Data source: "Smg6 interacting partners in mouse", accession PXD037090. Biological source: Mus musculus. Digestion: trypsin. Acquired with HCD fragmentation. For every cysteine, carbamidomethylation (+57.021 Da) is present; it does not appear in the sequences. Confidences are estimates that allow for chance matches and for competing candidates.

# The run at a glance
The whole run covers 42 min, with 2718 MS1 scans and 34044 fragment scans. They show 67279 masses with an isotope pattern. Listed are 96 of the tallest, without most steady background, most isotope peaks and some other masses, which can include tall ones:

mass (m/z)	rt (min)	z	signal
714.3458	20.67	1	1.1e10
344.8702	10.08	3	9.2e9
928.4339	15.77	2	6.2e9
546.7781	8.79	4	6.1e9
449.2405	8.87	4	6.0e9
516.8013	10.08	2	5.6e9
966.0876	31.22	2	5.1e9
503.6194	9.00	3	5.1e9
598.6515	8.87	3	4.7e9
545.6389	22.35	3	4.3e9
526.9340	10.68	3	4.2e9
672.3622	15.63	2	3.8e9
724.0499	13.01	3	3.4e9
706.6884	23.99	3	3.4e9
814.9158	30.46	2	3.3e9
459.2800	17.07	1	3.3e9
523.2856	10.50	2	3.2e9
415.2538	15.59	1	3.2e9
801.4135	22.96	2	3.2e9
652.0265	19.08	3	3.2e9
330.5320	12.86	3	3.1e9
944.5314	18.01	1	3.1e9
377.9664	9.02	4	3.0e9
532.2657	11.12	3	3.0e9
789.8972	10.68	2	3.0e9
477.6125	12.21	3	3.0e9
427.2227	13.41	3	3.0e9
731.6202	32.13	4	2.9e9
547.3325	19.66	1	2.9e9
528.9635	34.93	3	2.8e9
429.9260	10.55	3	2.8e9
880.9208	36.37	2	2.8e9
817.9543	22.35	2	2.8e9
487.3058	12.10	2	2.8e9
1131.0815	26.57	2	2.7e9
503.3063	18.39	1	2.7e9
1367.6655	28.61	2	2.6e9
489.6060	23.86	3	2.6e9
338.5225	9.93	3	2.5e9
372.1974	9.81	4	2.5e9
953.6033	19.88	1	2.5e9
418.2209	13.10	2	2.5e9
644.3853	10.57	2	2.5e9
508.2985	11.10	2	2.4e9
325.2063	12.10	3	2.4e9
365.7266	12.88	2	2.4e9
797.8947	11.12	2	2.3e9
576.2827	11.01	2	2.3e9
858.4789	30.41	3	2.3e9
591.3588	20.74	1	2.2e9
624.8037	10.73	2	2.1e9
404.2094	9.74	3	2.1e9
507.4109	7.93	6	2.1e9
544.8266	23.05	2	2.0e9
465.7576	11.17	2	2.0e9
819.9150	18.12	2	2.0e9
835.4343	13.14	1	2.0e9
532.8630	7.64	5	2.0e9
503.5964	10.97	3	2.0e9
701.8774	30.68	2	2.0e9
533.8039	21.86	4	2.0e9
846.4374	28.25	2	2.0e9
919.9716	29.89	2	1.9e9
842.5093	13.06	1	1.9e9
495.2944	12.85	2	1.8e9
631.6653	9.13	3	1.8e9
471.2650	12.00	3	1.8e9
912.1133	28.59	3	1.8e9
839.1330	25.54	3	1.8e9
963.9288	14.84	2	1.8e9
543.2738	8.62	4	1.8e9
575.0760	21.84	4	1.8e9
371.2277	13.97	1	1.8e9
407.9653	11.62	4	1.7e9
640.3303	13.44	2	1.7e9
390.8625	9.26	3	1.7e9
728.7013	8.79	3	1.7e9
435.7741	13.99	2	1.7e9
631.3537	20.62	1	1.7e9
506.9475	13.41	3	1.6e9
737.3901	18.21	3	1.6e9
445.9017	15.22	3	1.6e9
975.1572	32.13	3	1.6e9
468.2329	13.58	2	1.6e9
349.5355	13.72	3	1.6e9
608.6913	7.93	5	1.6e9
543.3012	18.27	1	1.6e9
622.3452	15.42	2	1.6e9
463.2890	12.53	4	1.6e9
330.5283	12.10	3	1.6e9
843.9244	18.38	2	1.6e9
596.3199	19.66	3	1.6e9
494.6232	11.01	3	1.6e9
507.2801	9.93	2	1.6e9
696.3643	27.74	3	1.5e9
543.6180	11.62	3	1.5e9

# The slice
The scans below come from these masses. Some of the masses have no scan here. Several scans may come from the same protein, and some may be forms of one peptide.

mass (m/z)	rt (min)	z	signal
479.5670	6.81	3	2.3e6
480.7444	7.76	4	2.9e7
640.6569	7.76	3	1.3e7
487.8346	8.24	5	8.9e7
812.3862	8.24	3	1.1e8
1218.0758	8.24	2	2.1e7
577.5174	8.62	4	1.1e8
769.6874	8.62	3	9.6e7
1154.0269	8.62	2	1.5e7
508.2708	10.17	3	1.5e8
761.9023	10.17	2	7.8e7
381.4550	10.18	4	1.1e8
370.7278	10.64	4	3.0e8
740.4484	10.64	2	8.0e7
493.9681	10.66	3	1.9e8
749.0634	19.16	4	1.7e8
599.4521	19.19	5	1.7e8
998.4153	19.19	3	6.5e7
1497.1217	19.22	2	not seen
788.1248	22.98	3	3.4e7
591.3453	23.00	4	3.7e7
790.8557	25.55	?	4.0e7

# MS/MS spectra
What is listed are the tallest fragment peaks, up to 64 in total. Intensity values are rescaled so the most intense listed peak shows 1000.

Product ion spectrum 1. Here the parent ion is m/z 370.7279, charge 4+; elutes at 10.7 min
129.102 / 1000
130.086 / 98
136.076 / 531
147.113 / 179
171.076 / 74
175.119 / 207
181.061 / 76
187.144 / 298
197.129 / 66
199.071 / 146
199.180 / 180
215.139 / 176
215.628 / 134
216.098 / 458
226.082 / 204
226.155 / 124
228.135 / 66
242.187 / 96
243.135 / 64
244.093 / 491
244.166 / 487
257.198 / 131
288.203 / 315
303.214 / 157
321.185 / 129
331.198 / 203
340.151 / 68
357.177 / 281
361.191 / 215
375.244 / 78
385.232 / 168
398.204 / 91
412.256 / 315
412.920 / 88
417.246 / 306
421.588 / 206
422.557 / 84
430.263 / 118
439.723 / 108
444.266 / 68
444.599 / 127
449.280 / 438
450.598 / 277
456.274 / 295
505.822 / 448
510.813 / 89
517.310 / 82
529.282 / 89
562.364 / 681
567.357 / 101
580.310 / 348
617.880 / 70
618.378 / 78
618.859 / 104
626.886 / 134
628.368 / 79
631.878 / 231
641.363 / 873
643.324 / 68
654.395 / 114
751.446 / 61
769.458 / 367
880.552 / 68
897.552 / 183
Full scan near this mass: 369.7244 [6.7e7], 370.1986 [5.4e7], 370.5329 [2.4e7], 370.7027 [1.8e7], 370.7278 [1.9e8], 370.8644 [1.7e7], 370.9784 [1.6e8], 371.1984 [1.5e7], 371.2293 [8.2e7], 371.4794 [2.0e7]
Leading candidate: INELIKKPNVSPK
Assignment confidence: high
From: Cell growth-regulating nucleolar protein (Lyar, Q08288)
Assigned peaks: 129.102 (y1-H2O+), 130.086 (y1-NH3+), 147.113 (y1+), 215.139 (internal-EL-CO), 216.098 (internal-NE-CO), 226.082 (internal-NE-H2O), 226.155 (y2-H2O+), 228.135 (b2+), 242.187 (internal-IK), 243.135 (internal-EL), 244.093 (internal-NE), 244.166 (y2+), 257.198 (internal-KK), 321.185 (y6++), 331.198 (y3+), 340.151 (b3-NH3+), 357.177 (b3+), 375.244 (y10+++), 385.232 (y7++), 398.204 (internal-PNVS), 412.256 (y4-H2O+), 412.920 (b11+++), 430.263 (y4+), 449.280 (y8++), 456.274 (y12+++), 505.822 (y9++), 517.310 (b9-NH3++), 562.364 (y10++), 617.880 (y11-H2O++), 618.378 (y11-NH3++), 626.886 (y11++), 641.363 (y6+), 751.446 (y7-H2O+), 769.458 (y7+), 897.552 (y8+)

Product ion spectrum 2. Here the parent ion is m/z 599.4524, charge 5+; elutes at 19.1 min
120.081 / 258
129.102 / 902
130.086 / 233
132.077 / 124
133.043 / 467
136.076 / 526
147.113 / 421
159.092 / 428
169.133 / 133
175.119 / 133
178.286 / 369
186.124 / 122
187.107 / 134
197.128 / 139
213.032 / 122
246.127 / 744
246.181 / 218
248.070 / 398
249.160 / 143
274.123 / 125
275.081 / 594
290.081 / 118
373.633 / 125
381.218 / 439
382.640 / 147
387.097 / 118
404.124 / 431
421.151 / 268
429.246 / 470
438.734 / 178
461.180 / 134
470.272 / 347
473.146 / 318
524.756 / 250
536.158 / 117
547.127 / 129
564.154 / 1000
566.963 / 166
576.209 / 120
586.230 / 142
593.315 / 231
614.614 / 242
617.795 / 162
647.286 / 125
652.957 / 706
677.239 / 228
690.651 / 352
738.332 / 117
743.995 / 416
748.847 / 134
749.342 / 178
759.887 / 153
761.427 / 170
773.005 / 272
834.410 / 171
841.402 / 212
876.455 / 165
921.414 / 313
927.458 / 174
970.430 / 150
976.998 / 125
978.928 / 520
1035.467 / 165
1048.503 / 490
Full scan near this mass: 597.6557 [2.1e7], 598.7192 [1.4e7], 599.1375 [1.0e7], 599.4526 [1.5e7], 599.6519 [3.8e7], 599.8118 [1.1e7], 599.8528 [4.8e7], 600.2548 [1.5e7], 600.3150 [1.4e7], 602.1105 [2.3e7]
Leading candidate: NCECLSCIDCGKDFWGDDYKSHVK
Assignment confidence: high
From: Cell growth-regulating nucleolar protein (Lyar, Q08288)
Assigned peaks: 120.081 (F immonium), 129.102 (y1-H2O+), 130.086 (y1-NH3+), 133.043 (C(cam) immonium), 136.076 (Y immonium), 147.113 (y1+), 159.092 (W immonium), 186.124 (internal-GK), 246.127 (internal-CL-CO), 246.181 (y2+), 248.070 (internal-SC), 274.123 (internal-CL), 275.081 (b2+), 290.081 (internal-CE), 381.218 (y6++), 387.097 (b3-NH3+), 404.124 (b3+), 438.734 (y7++), 461.180 (internal-DCGK), 470.272 (y4+), 524.756 (y9++), 536.158 (a4+), 547.127 (b4-NH3+), 564.154 (b4+), 614.614 (y15+++), 617.795 (y10++), 652.957 (y16+++), 677.239 (b5+), 690.651 (y17+++), 743.995 (y18+++), 748.847 (y12++), 749.342 (y12++ isotope), 761.427 (y6+), 773.005 (y19+++), 841.402 (y14++), 876.455 (y7+), 921.414 (y15++), 978.928 (y16++), 1035.467 (y17++), 1048.503 (y9+)

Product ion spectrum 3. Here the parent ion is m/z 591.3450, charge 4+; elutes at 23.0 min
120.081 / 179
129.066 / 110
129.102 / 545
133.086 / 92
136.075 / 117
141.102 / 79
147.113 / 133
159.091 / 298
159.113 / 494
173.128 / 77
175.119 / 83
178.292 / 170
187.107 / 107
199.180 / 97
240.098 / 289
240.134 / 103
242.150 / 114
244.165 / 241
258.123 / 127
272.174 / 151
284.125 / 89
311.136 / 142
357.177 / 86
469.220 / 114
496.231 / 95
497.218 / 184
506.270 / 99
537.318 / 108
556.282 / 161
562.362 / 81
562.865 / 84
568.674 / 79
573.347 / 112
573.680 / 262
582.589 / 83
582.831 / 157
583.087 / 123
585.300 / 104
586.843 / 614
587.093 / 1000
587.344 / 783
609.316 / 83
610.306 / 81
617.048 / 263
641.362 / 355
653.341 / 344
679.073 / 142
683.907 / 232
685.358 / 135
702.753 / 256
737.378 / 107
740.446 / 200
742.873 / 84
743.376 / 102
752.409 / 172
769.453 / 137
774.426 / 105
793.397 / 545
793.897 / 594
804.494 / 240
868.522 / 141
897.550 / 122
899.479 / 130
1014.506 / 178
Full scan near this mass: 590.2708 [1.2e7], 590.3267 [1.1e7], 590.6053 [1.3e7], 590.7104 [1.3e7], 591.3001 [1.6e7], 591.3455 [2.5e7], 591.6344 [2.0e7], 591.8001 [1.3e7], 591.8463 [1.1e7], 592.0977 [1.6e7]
Relative to scan 1, this peptide measures about 882.47 Da heavier. Recurring here: scan 1's y1+, y2+, y6+, y7+, y8+ and y10++.
Leading candidate: QQAWIQKINELIKKPNVSPK
Assignment confidence: high
From: Cell growth-regulating nucleolar protein (Lyar, Q08288)
Assigned peaks: 129.102 (y1-H2O+), 147.113 (y1+), 159.091 (W immonium), 159.113 (internal-VS-CO), 187.107 (internal-VS), 240.098 (b2-NH3+), 242.150 (internal-IQ), 244.165 (y2+), 258.123 (internal-AW), 311.136 (b3-NH3+), 357.177 (internal-INE), 496.231 (b4-H2O+), 497.218 (b4-NH3+), 562.362 (y10++), 562.865 (y10++ isotope), 586.843 (p-H2O++++), 587.093 (p-NH3++++), 587.344 (p-NH3++++ isotope), 609.316 (b5-H2O+), 617.048 (y16+++), 641.362 (y6+), 679.073 (y17+++), 683.907 (y12++), 702.753 (y18+++), 737.378 (b6-H2O+), 740.446 (y13++), 769.453 (y7+), 804.494 (y14++), 868.522 (y15++), 897.550 (y8+)

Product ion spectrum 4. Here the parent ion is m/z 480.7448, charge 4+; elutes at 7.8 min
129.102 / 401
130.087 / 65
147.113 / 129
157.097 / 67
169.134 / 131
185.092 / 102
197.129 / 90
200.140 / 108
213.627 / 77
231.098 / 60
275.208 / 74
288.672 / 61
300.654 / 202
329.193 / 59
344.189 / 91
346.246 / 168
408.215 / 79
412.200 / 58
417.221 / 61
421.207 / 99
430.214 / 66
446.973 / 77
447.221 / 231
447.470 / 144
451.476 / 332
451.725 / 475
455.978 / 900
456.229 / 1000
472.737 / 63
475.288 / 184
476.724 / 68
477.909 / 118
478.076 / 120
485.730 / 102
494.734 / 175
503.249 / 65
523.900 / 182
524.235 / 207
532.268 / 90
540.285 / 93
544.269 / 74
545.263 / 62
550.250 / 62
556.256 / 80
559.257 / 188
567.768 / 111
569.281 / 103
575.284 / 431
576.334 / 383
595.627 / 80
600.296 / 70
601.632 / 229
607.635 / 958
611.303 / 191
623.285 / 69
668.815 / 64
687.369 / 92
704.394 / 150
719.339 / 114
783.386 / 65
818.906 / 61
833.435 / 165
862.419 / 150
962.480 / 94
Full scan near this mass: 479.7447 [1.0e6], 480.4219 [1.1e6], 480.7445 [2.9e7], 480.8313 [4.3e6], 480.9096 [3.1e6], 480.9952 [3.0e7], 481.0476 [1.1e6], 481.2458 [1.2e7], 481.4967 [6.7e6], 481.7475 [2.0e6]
Leading candidate: VPSAKTN(deam)GTTEEQTEAKK
Assignment confidence: high
From: Cell growth-regulating nucleolar protein (Lyar, Q08288)
Assigned peaks: 129.102 (y1-H2O+), 130.087 (y1-NH3+), 147.113 (y1+), 169.134 (a2+), 197.129 (b2+), 275.208 (y2+), 288.672 (y5++), 344.189 (y6-NH3++), 346.246 (y3+), 408.215 (y7-H2O++), 417.221 (y7++), 455.978 (y17++++), 456.229 (y17++++ isotope), 472.737 (y8-H2O++), 475.288 (y4+), 532.268 (y9++), 544.269 (b11++), 575.284 (y16+++), 576.334 (y5+), 600.296 (internal-PSAKTN(deam)), 607.635 (y17+++), 611.303 (y11++), 668.815 (y12++), 687.369 (y6-NH3+), 704.394 (y6+), 719.339 (y13++), 783.386 (y14++), 818.906 (y15++), 833.435 (y7+), 862.419 (y16++), 962.480 (y8+)

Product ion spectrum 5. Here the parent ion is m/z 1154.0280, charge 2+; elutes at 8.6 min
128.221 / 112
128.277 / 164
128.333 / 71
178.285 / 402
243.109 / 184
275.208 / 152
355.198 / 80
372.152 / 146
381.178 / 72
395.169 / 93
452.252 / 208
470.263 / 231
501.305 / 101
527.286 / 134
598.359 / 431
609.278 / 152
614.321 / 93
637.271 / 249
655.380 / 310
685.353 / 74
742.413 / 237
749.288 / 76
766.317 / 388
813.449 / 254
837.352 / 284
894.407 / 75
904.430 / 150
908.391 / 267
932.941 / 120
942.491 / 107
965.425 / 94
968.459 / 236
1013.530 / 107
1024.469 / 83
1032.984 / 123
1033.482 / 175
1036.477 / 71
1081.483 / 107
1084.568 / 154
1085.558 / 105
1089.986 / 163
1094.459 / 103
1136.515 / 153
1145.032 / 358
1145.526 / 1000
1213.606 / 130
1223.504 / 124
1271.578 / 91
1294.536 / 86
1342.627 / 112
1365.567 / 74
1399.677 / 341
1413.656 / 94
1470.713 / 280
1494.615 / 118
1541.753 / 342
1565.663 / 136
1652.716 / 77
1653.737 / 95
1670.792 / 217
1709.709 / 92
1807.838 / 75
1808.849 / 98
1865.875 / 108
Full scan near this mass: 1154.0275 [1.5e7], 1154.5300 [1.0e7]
Leading candidate: NQEAGHEAAGEEAAEASGPPEKK
Assignment confidence: high
From: Cell growth-regulating nucleolar protein (Lyar, Q08288)
Assigned peaks: 243.109 (b2+), 275.208 (y2+), 355.198 (internal-PEK), 372.152 (b3+), 381.178 (internal-GPPE), 395.169 (internal-EAGH), 452.252 (internal-PPEK), 501.305 (y4+), 598.359 (y5+), 609.278 (a6+), 637.271 (b6+), 655.380 (y6+), 742.413 (y7+), 749.288 (b7-NH3+), 766.317 (b7+), 813.449 (y8+), 837.352 (b8+), 904.430 (y18++), 908.391 (b9+), 932.941 (y19++), 942.491 (y9+), 968.459 (y20++), 1013.530 (y10+), 1024.469 (y21-NH3++), 1032.984 (y21++), 1033.482 (y21++ isotope), 1084.568 (y11+), 1094.459 (b11+), 1145.032 (p-H2O++), 1145.526 (p-NH3++), 1213.606 (y12+), 1223.504 (b12+), 1294.536 (b13+), 1365.567 (b14+), 1399.677 (y14+), 1470.713 (y15+), 1494.615 (b15+), 1541.753 (y16+), 1565.663 (b16+), 1670.792 (y17+), 1709.709 (b18+), 1807.838 (y18+), 1808.849 (y18+ isotope)

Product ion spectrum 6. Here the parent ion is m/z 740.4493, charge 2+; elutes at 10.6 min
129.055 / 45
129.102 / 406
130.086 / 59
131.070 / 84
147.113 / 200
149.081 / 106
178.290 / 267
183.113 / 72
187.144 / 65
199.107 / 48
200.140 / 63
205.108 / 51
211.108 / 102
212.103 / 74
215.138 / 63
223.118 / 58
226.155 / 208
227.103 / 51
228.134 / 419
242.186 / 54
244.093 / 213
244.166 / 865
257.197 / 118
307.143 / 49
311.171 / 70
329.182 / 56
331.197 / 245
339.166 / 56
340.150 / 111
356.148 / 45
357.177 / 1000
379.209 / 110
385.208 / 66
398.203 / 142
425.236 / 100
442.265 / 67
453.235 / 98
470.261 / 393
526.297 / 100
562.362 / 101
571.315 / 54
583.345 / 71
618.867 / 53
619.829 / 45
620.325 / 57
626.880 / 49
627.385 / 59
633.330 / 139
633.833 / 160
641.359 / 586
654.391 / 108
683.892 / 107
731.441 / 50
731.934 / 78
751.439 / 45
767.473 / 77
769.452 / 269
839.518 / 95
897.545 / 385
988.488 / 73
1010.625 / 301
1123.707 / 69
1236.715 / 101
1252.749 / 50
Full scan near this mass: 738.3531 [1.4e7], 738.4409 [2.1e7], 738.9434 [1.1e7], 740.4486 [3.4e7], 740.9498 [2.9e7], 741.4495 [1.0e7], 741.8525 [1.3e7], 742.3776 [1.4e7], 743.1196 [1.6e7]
The same neutral mass as scan 1, at another charge and at about the same time. The peaks in common include scan 1's y1+, y2+, y3+, y6+, y7+, y8+, y10++ and y11++.
Leading candidate: INELIKKPNVSPK
Assignment confidence: high
From: Cell growth-regulating nucleolar protein (Lyar, Q08288)
Assigned peaks: 129.102 (y1-H2O+), 130.086 (y1-NH3+), 147.113 (y1+), 200.140 (a2+), 211.108 (b2-NH3+), 212.103 (internal-PN), 226.155 (y2-H2O+), 228.134 (b2+), 242.186 (internal-IK), 244.093 (internal-NE), 244.166 (y2+), 257.197 (internal-KK), 311.171 (internal-PNV), 329.182 (a3+), 331.197 (y3+), 339.166 (b3-H2O+), 340.150 (b3-NH3+), 357.177 (b3+), 398.203 (internal-PNVS), 442.265 (a4+), 453.235 (b4-NH3+), 470.261 (b4+), 526.297 (y5-H2O+), 562.362 (y10++), 583.345 (b5+), 618.867 (b11++), 626.880 (y11++), 627.385 (y11++ isotope), 641.359 (y6+), 731.441 (p-H2O++), 731.934 (p-NH3++), 751.439 (y7-H2O+), 769.452 (y7+), 897.545 (y8+), 1010.625 (y9+), 1123.707 (y10+), 1236.715 (b11+), 1252.749 (y11+)

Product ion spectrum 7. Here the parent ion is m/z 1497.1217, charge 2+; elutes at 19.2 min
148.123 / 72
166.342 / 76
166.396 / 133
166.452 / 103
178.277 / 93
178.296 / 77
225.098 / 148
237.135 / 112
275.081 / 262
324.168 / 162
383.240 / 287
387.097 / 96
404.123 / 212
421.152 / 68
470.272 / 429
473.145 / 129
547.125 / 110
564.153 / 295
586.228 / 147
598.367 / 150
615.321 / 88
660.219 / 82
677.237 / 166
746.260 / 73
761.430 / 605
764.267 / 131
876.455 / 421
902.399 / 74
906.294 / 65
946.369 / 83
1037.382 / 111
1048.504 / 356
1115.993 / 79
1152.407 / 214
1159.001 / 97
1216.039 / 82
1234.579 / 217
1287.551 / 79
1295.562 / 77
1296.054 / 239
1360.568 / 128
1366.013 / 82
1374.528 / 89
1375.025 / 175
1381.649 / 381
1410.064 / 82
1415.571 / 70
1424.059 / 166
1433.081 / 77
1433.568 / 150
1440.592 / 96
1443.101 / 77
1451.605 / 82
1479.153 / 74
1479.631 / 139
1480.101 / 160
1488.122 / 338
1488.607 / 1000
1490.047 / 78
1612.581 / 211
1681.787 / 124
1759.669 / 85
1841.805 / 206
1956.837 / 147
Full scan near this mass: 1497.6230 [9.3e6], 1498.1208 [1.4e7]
The same neutral mass as scan 2, in a different charge state and at about the same time. Recurring here: that scan's b2+, b3+, b4+, b5+, y4+, y6+, y7+ and y9+.
Leading candidate: NCECLSCIDCGKDFWGDDYKSHVK
Assignment confidence: high
From: Cell growth-regulating nucleolar protein (Lyar, Q08288)
Assigned peaks: 225.098 (internal-SH), 237.135 (internal-HV), 275.081 (b2+), 324.168 (internal-SHV), 383.240 (y3+), 387.097 (b3-NH3+), 404.123 (b3+), 470.272 (y4+), 547.125 (b4-NH3+), 564.153 (b4+), 598.367 (y5+), 660.219 (b5-NH3+), 677.237 (b5+), 746.260 (b6-H2O+), 761.430 (y6+), 764.267 (b6+), 876.455 (y7+), 906.294 (b7-H2O+), 1037.382 (b8+), 1048.504 (y9+), 1152.407 (b9+), 1159.001 (y19++), 1234.579 (y10+), 1295.562 (y21++), 1366.013 (b22-NH3++), 1374.528 (b22++), 1375.025 (b22++ isotope), 1381.649 (y11+), 1424.059 (b23++), 1479.631 (y12-NH3+), 1488.122 (p-H2O++), 1488.607 (p-NH3++), 1612.581 (b13+), 1681.787 (y14+), 1759.669 (b14+), 1841.805 (y15+), 1956.837 (y16+)

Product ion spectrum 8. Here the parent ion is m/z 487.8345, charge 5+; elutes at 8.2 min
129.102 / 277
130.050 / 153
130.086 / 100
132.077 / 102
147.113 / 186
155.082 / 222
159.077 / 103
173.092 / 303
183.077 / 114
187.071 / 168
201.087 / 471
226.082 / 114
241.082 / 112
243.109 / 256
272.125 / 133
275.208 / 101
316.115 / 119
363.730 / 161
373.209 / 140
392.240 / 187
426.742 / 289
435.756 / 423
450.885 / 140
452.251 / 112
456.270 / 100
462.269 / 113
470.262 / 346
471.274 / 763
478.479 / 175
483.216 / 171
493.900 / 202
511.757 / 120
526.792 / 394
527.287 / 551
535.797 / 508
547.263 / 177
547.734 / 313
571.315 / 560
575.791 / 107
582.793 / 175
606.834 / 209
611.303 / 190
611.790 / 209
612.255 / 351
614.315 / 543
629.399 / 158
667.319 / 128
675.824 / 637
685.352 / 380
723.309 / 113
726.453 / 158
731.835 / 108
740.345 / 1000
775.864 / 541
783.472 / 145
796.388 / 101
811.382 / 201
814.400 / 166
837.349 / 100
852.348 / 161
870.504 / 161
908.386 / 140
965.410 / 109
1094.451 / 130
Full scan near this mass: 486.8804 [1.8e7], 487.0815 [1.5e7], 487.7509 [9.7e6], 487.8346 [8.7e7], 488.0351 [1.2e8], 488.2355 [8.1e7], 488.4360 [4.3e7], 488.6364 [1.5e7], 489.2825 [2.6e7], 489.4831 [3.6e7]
Compared with scan 5, the neutral mass is about 128.09 Da heavier. The peaks in common include scan 5's b2+, b8+, b9+, b11+ and y2+. Shifted by that mass: that scan's y4+ to 629.399 (y5+ here), y5+ to 726.453 (y6+ here), y6+ to 783.472 (y7+ here), y7+ to 870.504 (y8+ here).
Leading candidate: NQEAGHEAAGEEAAEASGPPEKKK
Assignment confidence: fairly high
From: Cell growth-regulating nucleolar protein (Lyar, Q08288)
Assigned peaks: 129.102 (y1-H2O+), 130.086 (y1-NH3+), 147.113 (y1+), 155.082 (internal-GP), 159.077 (internal-AS), 173.092 (internal-EA-CO), 183.077 (internal-EA-H2O), 187.071 (internal-GE), 201.087 (internal-EA), 226.082 (b2-NH3+), 243.109 (b2+), 272.125 (internal-EAA), 275.208 (y2+), 316.115 (internal-GEE), 363.730 (y6++), 392.240 (y7++), 435.756 (y8++), 452.251 (internal-PPEK), 462.269 (y9-H2O++), 471.274 (y9++), 526.792 (y10-H2O++), 527.287 (y10-NH3++), 535.797 (y10++), 547.734 (b11++), 571.315 (y11++), 606.834 (y12++), 612.255 (b12++), 629.399 (y5+), 726.453 (y6+), 783.472 (y7+), 837.349 (b8+), 870.504 (y8+), 908.386 (b9+), 965.410 (b10+), 1094.451 (b11+)

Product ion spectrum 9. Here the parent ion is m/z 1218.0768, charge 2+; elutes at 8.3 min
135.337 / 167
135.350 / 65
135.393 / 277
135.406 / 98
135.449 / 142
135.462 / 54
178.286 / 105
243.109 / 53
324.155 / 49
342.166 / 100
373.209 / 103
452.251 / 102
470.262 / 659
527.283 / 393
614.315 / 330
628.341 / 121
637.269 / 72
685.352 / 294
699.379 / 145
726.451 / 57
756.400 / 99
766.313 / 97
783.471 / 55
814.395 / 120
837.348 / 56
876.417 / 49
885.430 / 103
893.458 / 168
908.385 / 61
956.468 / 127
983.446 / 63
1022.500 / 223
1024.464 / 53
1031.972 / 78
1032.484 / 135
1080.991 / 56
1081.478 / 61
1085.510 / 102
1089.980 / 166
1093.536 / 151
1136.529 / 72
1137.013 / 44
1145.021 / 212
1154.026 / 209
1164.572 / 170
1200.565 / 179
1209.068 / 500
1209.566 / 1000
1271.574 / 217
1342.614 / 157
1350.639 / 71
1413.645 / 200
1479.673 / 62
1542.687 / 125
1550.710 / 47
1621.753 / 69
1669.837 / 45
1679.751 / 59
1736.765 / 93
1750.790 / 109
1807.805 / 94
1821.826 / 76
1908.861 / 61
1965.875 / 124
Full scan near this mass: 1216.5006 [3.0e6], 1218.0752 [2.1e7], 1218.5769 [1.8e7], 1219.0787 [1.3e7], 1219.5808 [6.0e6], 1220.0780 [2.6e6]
Leading candidate: KKNQEAGHEAAGEEAAEASGPPEK
Assignment confidence: high
From: Cell growth-regulating nucleolar protein (Lyar, Q08288)
Assigned peaks: 243.109 (internal-NQ), 324.155 (internal-PPE), 373.209 (y3+), 452.251 (y4-H2O+), 470.262 (y4+), 527.283 (y5+), 614.315 (y6+), 628.341 (b5+), 685.352 (y7+), 699.379 (b6+), 756.400 (b7+), 814.395 (y8+), 885.430 (y9+), 893.458 (b8+), 956.468 (y10+), 983.446 (b20++), 1022.500 (b9+), 1031.972 (b21++), 1085.510 (y11+), 1089.980 (y22++), 1093.536 (b10+), 1145.021 (b23++), 1154.026 (y23++), 1164.572 (b11+), 1209.068 (p-H2O++), 1209.566 (p-NH3++), 1271.574 (y13+), 1342.614 (y14+), 1350.639 (b13+), 1413.645 (y15+), 1479.673 (b14+), 1542.687 (y16+), 1550.710 (b15+), 1621.753 (b16+), 1679.751 (y17+), 1736.765 (y18+), 1750.790 (b17+), 1807.805 (y19+), 1821.826 (b18+), 1908.861 (b19+), 1965.875 (b20+)

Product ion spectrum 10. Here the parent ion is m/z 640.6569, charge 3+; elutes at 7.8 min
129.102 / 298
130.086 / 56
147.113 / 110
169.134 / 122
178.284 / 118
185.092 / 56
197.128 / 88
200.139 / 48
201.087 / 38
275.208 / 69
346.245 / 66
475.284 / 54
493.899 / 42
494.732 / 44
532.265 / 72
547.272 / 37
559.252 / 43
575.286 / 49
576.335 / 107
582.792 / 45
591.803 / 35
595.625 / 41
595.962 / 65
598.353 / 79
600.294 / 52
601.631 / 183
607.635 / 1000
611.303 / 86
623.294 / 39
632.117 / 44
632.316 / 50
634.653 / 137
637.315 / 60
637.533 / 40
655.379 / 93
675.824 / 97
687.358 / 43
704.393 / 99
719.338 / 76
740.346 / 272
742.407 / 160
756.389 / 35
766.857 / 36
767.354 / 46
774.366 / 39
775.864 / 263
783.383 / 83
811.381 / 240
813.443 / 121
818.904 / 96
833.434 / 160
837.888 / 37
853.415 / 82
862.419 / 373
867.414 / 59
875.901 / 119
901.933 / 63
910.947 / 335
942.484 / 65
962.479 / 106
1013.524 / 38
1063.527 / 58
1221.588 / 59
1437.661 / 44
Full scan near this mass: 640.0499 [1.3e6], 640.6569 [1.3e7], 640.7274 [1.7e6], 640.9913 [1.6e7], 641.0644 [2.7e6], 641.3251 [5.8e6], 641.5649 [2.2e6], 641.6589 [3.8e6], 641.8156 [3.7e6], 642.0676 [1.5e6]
Same neutral mass as scan 4, in a different charge state and at about the same time. Shared peaks include scan 4's y9++, y11++, y13++, y14++, y15++, y16++, y16+++ and y17+++.
Leading candidate: VPSAKTN(deam)GTTEEQTEAKK
Assignment confidence: high
From: Cell growth-regulating nucleolar protein (Lyar, Q08288)
Assigned peaks: 129.102 (y1-H2O+), 130.086 (y1-NH3+), 147.113 (y1+), 169.134 (a2+), 185.092 (internal-PS), 197.128 (b2+), 200.139 (internal-AK), 201.087 (internal-EA), 275.208 (y2+), 346.245 (y3+), 475.284 (y4+), 532.265 (y9++), 575.286 (y16+++), 576.335 (y5+), 582.792 (y10++), 600.294 (internal-PSAKTN(deam)), 607.635 (y17+++), 611.303 (y11++), 634.653 (p-H2O+++), 704.393 (y6+), 719.338 (y13++), 756.389 (b8+), 783.383 (y14++), 818.904 (y15++), 833.434 (y7+), 853.415 (y16-H2O++), 862.419 (y16++), 901.933 (y17-H2O++), 910.947 (y17++), 962.479 (y8+), 1063.527 (y9+), 1221.588 (y11+), 1437.661 (y13+)

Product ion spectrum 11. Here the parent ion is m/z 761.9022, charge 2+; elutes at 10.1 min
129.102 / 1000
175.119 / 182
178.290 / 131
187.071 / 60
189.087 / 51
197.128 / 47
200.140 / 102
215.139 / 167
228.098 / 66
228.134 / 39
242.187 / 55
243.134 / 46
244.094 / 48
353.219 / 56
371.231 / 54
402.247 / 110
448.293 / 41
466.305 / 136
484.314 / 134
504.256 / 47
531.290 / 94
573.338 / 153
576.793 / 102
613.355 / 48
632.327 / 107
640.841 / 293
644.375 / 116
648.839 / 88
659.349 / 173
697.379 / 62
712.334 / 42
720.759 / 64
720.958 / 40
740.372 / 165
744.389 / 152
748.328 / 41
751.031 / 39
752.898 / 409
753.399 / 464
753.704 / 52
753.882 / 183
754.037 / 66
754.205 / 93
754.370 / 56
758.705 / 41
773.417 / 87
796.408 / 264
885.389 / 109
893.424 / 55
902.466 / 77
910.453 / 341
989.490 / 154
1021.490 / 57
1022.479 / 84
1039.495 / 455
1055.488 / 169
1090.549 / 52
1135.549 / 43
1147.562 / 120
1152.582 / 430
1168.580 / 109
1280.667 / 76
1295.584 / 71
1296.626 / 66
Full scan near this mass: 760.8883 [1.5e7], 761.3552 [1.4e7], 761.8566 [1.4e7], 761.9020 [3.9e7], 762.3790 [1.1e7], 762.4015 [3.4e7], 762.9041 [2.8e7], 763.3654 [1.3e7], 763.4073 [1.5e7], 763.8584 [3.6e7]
Leading candidate: ELKLENHQENLR
Assignment confidence: high
From: Cell growth-regulating nucleolar protein (Lyar, Q08288)
Assigned peaks: 175.119 (y1+), 200.140 (internal-NL-CO), 215.139 (a2+), 228.134 (internal-NL), 242.187 (internal-LK), 243.134 (b2+), 244.094 (internal-EN), 353.219 (b3-H2O+), 371.231 (b3+), 402.247 (y3+), 466.305 (b4-H2O+), 484.314 (b4+), 531.290 (y4+), 576.793 (y9++), 613.355 (b5+), 632.327 (y10-NH3++), 640.841 (y10++), 659.349 (y5+), 697.379 (y11++), 752.898 (p-H2O++), 753.399 (p-H2O++ isotope), 796.408 (y6+), 893.424 (y7-NH3+), 910.453 (y7+), 1021.490 (y8-H2O+), 1039.495 (y8+), 1135.549 (y9-NH3+), 1152.582 (y9+), 1280.667 (y10+)
Likely also present: STGEGTSEEAPLSTR/2 at m/z 761.36, with 189.087 (b2+), 573.338 (y5+), 644.375 (y6+), 773.417 (y7+), 902.466 (y8+), 989.490 (y9+), 1147.562 (y11+)

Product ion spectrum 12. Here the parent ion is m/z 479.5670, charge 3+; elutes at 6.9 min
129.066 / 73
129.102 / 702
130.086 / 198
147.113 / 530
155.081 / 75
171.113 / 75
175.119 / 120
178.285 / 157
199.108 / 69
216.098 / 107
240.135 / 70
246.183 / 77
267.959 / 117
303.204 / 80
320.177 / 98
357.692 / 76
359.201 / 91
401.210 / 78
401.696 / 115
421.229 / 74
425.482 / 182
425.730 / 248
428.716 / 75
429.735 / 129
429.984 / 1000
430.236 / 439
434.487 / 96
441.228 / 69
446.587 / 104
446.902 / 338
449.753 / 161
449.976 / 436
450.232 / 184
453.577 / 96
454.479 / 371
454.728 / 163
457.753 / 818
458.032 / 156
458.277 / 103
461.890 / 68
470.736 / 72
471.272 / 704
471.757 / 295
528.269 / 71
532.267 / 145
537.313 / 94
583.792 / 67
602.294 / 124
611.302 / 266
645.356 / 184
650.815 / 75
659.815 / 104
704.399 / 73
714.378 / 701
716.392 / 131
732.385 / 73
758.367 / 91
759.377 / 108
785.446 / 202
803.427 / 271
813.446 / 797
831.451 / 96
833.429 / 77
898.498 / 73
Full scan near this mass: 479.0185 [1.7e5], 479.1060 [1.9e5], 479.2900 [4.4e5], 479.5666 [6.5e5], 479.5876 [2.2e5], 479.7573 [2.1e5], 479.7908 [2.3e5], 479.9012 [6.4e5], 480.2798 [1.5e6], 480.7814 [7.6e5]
Compared with scan 10, the neutral mass is about 483.27 Da lighter. Shared peaks include scan 10's y1+, y6+, y7+, y9++ and y11++.
Leading candidate: TNGTTEEQTEAKK
Assignment confidence: fairly high
From: Cell growth-regulating nucleolar protein (Lyar, Q08288)
Assigned peaks: 129.102 (y1-H2O+), 130.086 (y1-NH3+), 147.113 (y1+), 216.098 (b2+), 532.267 (y9++), 602.294 (y11-H2O++), 611.302 (y11++), 659.815 (y12-NH3++), 704.399 (y6+), 833.429 (y7+)

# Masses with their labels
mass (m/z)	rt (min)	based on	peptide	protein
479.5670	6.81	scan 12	TNGTTEEQTEAKK	Lyar
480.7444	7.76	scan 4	VPSAKTN(deam)GTTEEQTEAKK	Lyar
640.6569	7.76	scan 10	VPSAKTN(deam)GTTEEQTEAKK	Lyar
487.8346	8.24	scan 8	NQEAGHEAAGEEAAEASGPPEKKK	Lyar
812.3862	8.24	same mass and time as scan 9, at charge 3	KKNQEAGHEAAGEEAAEASGPPEK	Lyar
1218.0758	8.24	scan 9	KKNQEAGHEAAGEEAAEASGPPEK	Lyar
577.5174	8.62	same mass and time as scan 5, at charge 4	NQEAGHEAAGEEAAEASGPPEKK	Lyar
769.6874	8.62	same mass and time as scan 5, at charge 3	NQEAGHEAAGEEAAEASGPPEKK	Lyar
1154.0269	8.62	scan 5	NQEAGHEAAGEEAAEASGPPEKK	Lyar
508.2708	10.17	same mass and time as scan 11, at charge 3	ELKLENHQENLR	Lyar
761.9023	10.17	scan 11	ELKLENHQENLR	Lyar
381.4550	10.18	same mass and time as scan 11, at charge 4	ELKLENHQENLR	Lyar
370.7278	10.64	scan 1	INELIKKPNVSPK	Lyar
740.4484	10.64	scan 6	INELIKKPNVSPK	Lyar
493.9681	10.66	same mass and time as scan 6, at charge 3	INELIKKPNVSPK	Lyar
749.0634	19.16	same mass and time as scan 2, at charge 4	NCECLSCIDCGKDFWGDDYKSHVK	Lyar
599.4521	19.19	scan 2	NCECLSCIDCGKDFWGDDYKSHVK	Lyar
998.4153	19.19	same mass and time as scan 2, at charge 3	NCECLSCIDCGKDFWGDDYKSHVK	Lyar
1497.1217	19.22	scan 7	NCECLSCIDCGKDFWGDDYKSHVK	Lyar
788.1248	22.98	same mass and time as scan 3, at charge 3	QQAWIQKINELIKKPNVSPK	Lyar
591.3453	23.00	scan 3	QQAWIQKINELIKKPNVSPK	Lyar
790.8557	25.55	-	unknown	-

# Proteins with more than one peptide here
- Scans 1, 2, 3, 4, 5, 6, 7, 8, 9, 10, 11 and 12: 9 peptides of Cell growth-regulating nucleolar protein (Lyar, Q08288). These scans cover residues 27-50, 74-93, 166-183, 202-213 and 221-246 of its 388 residues.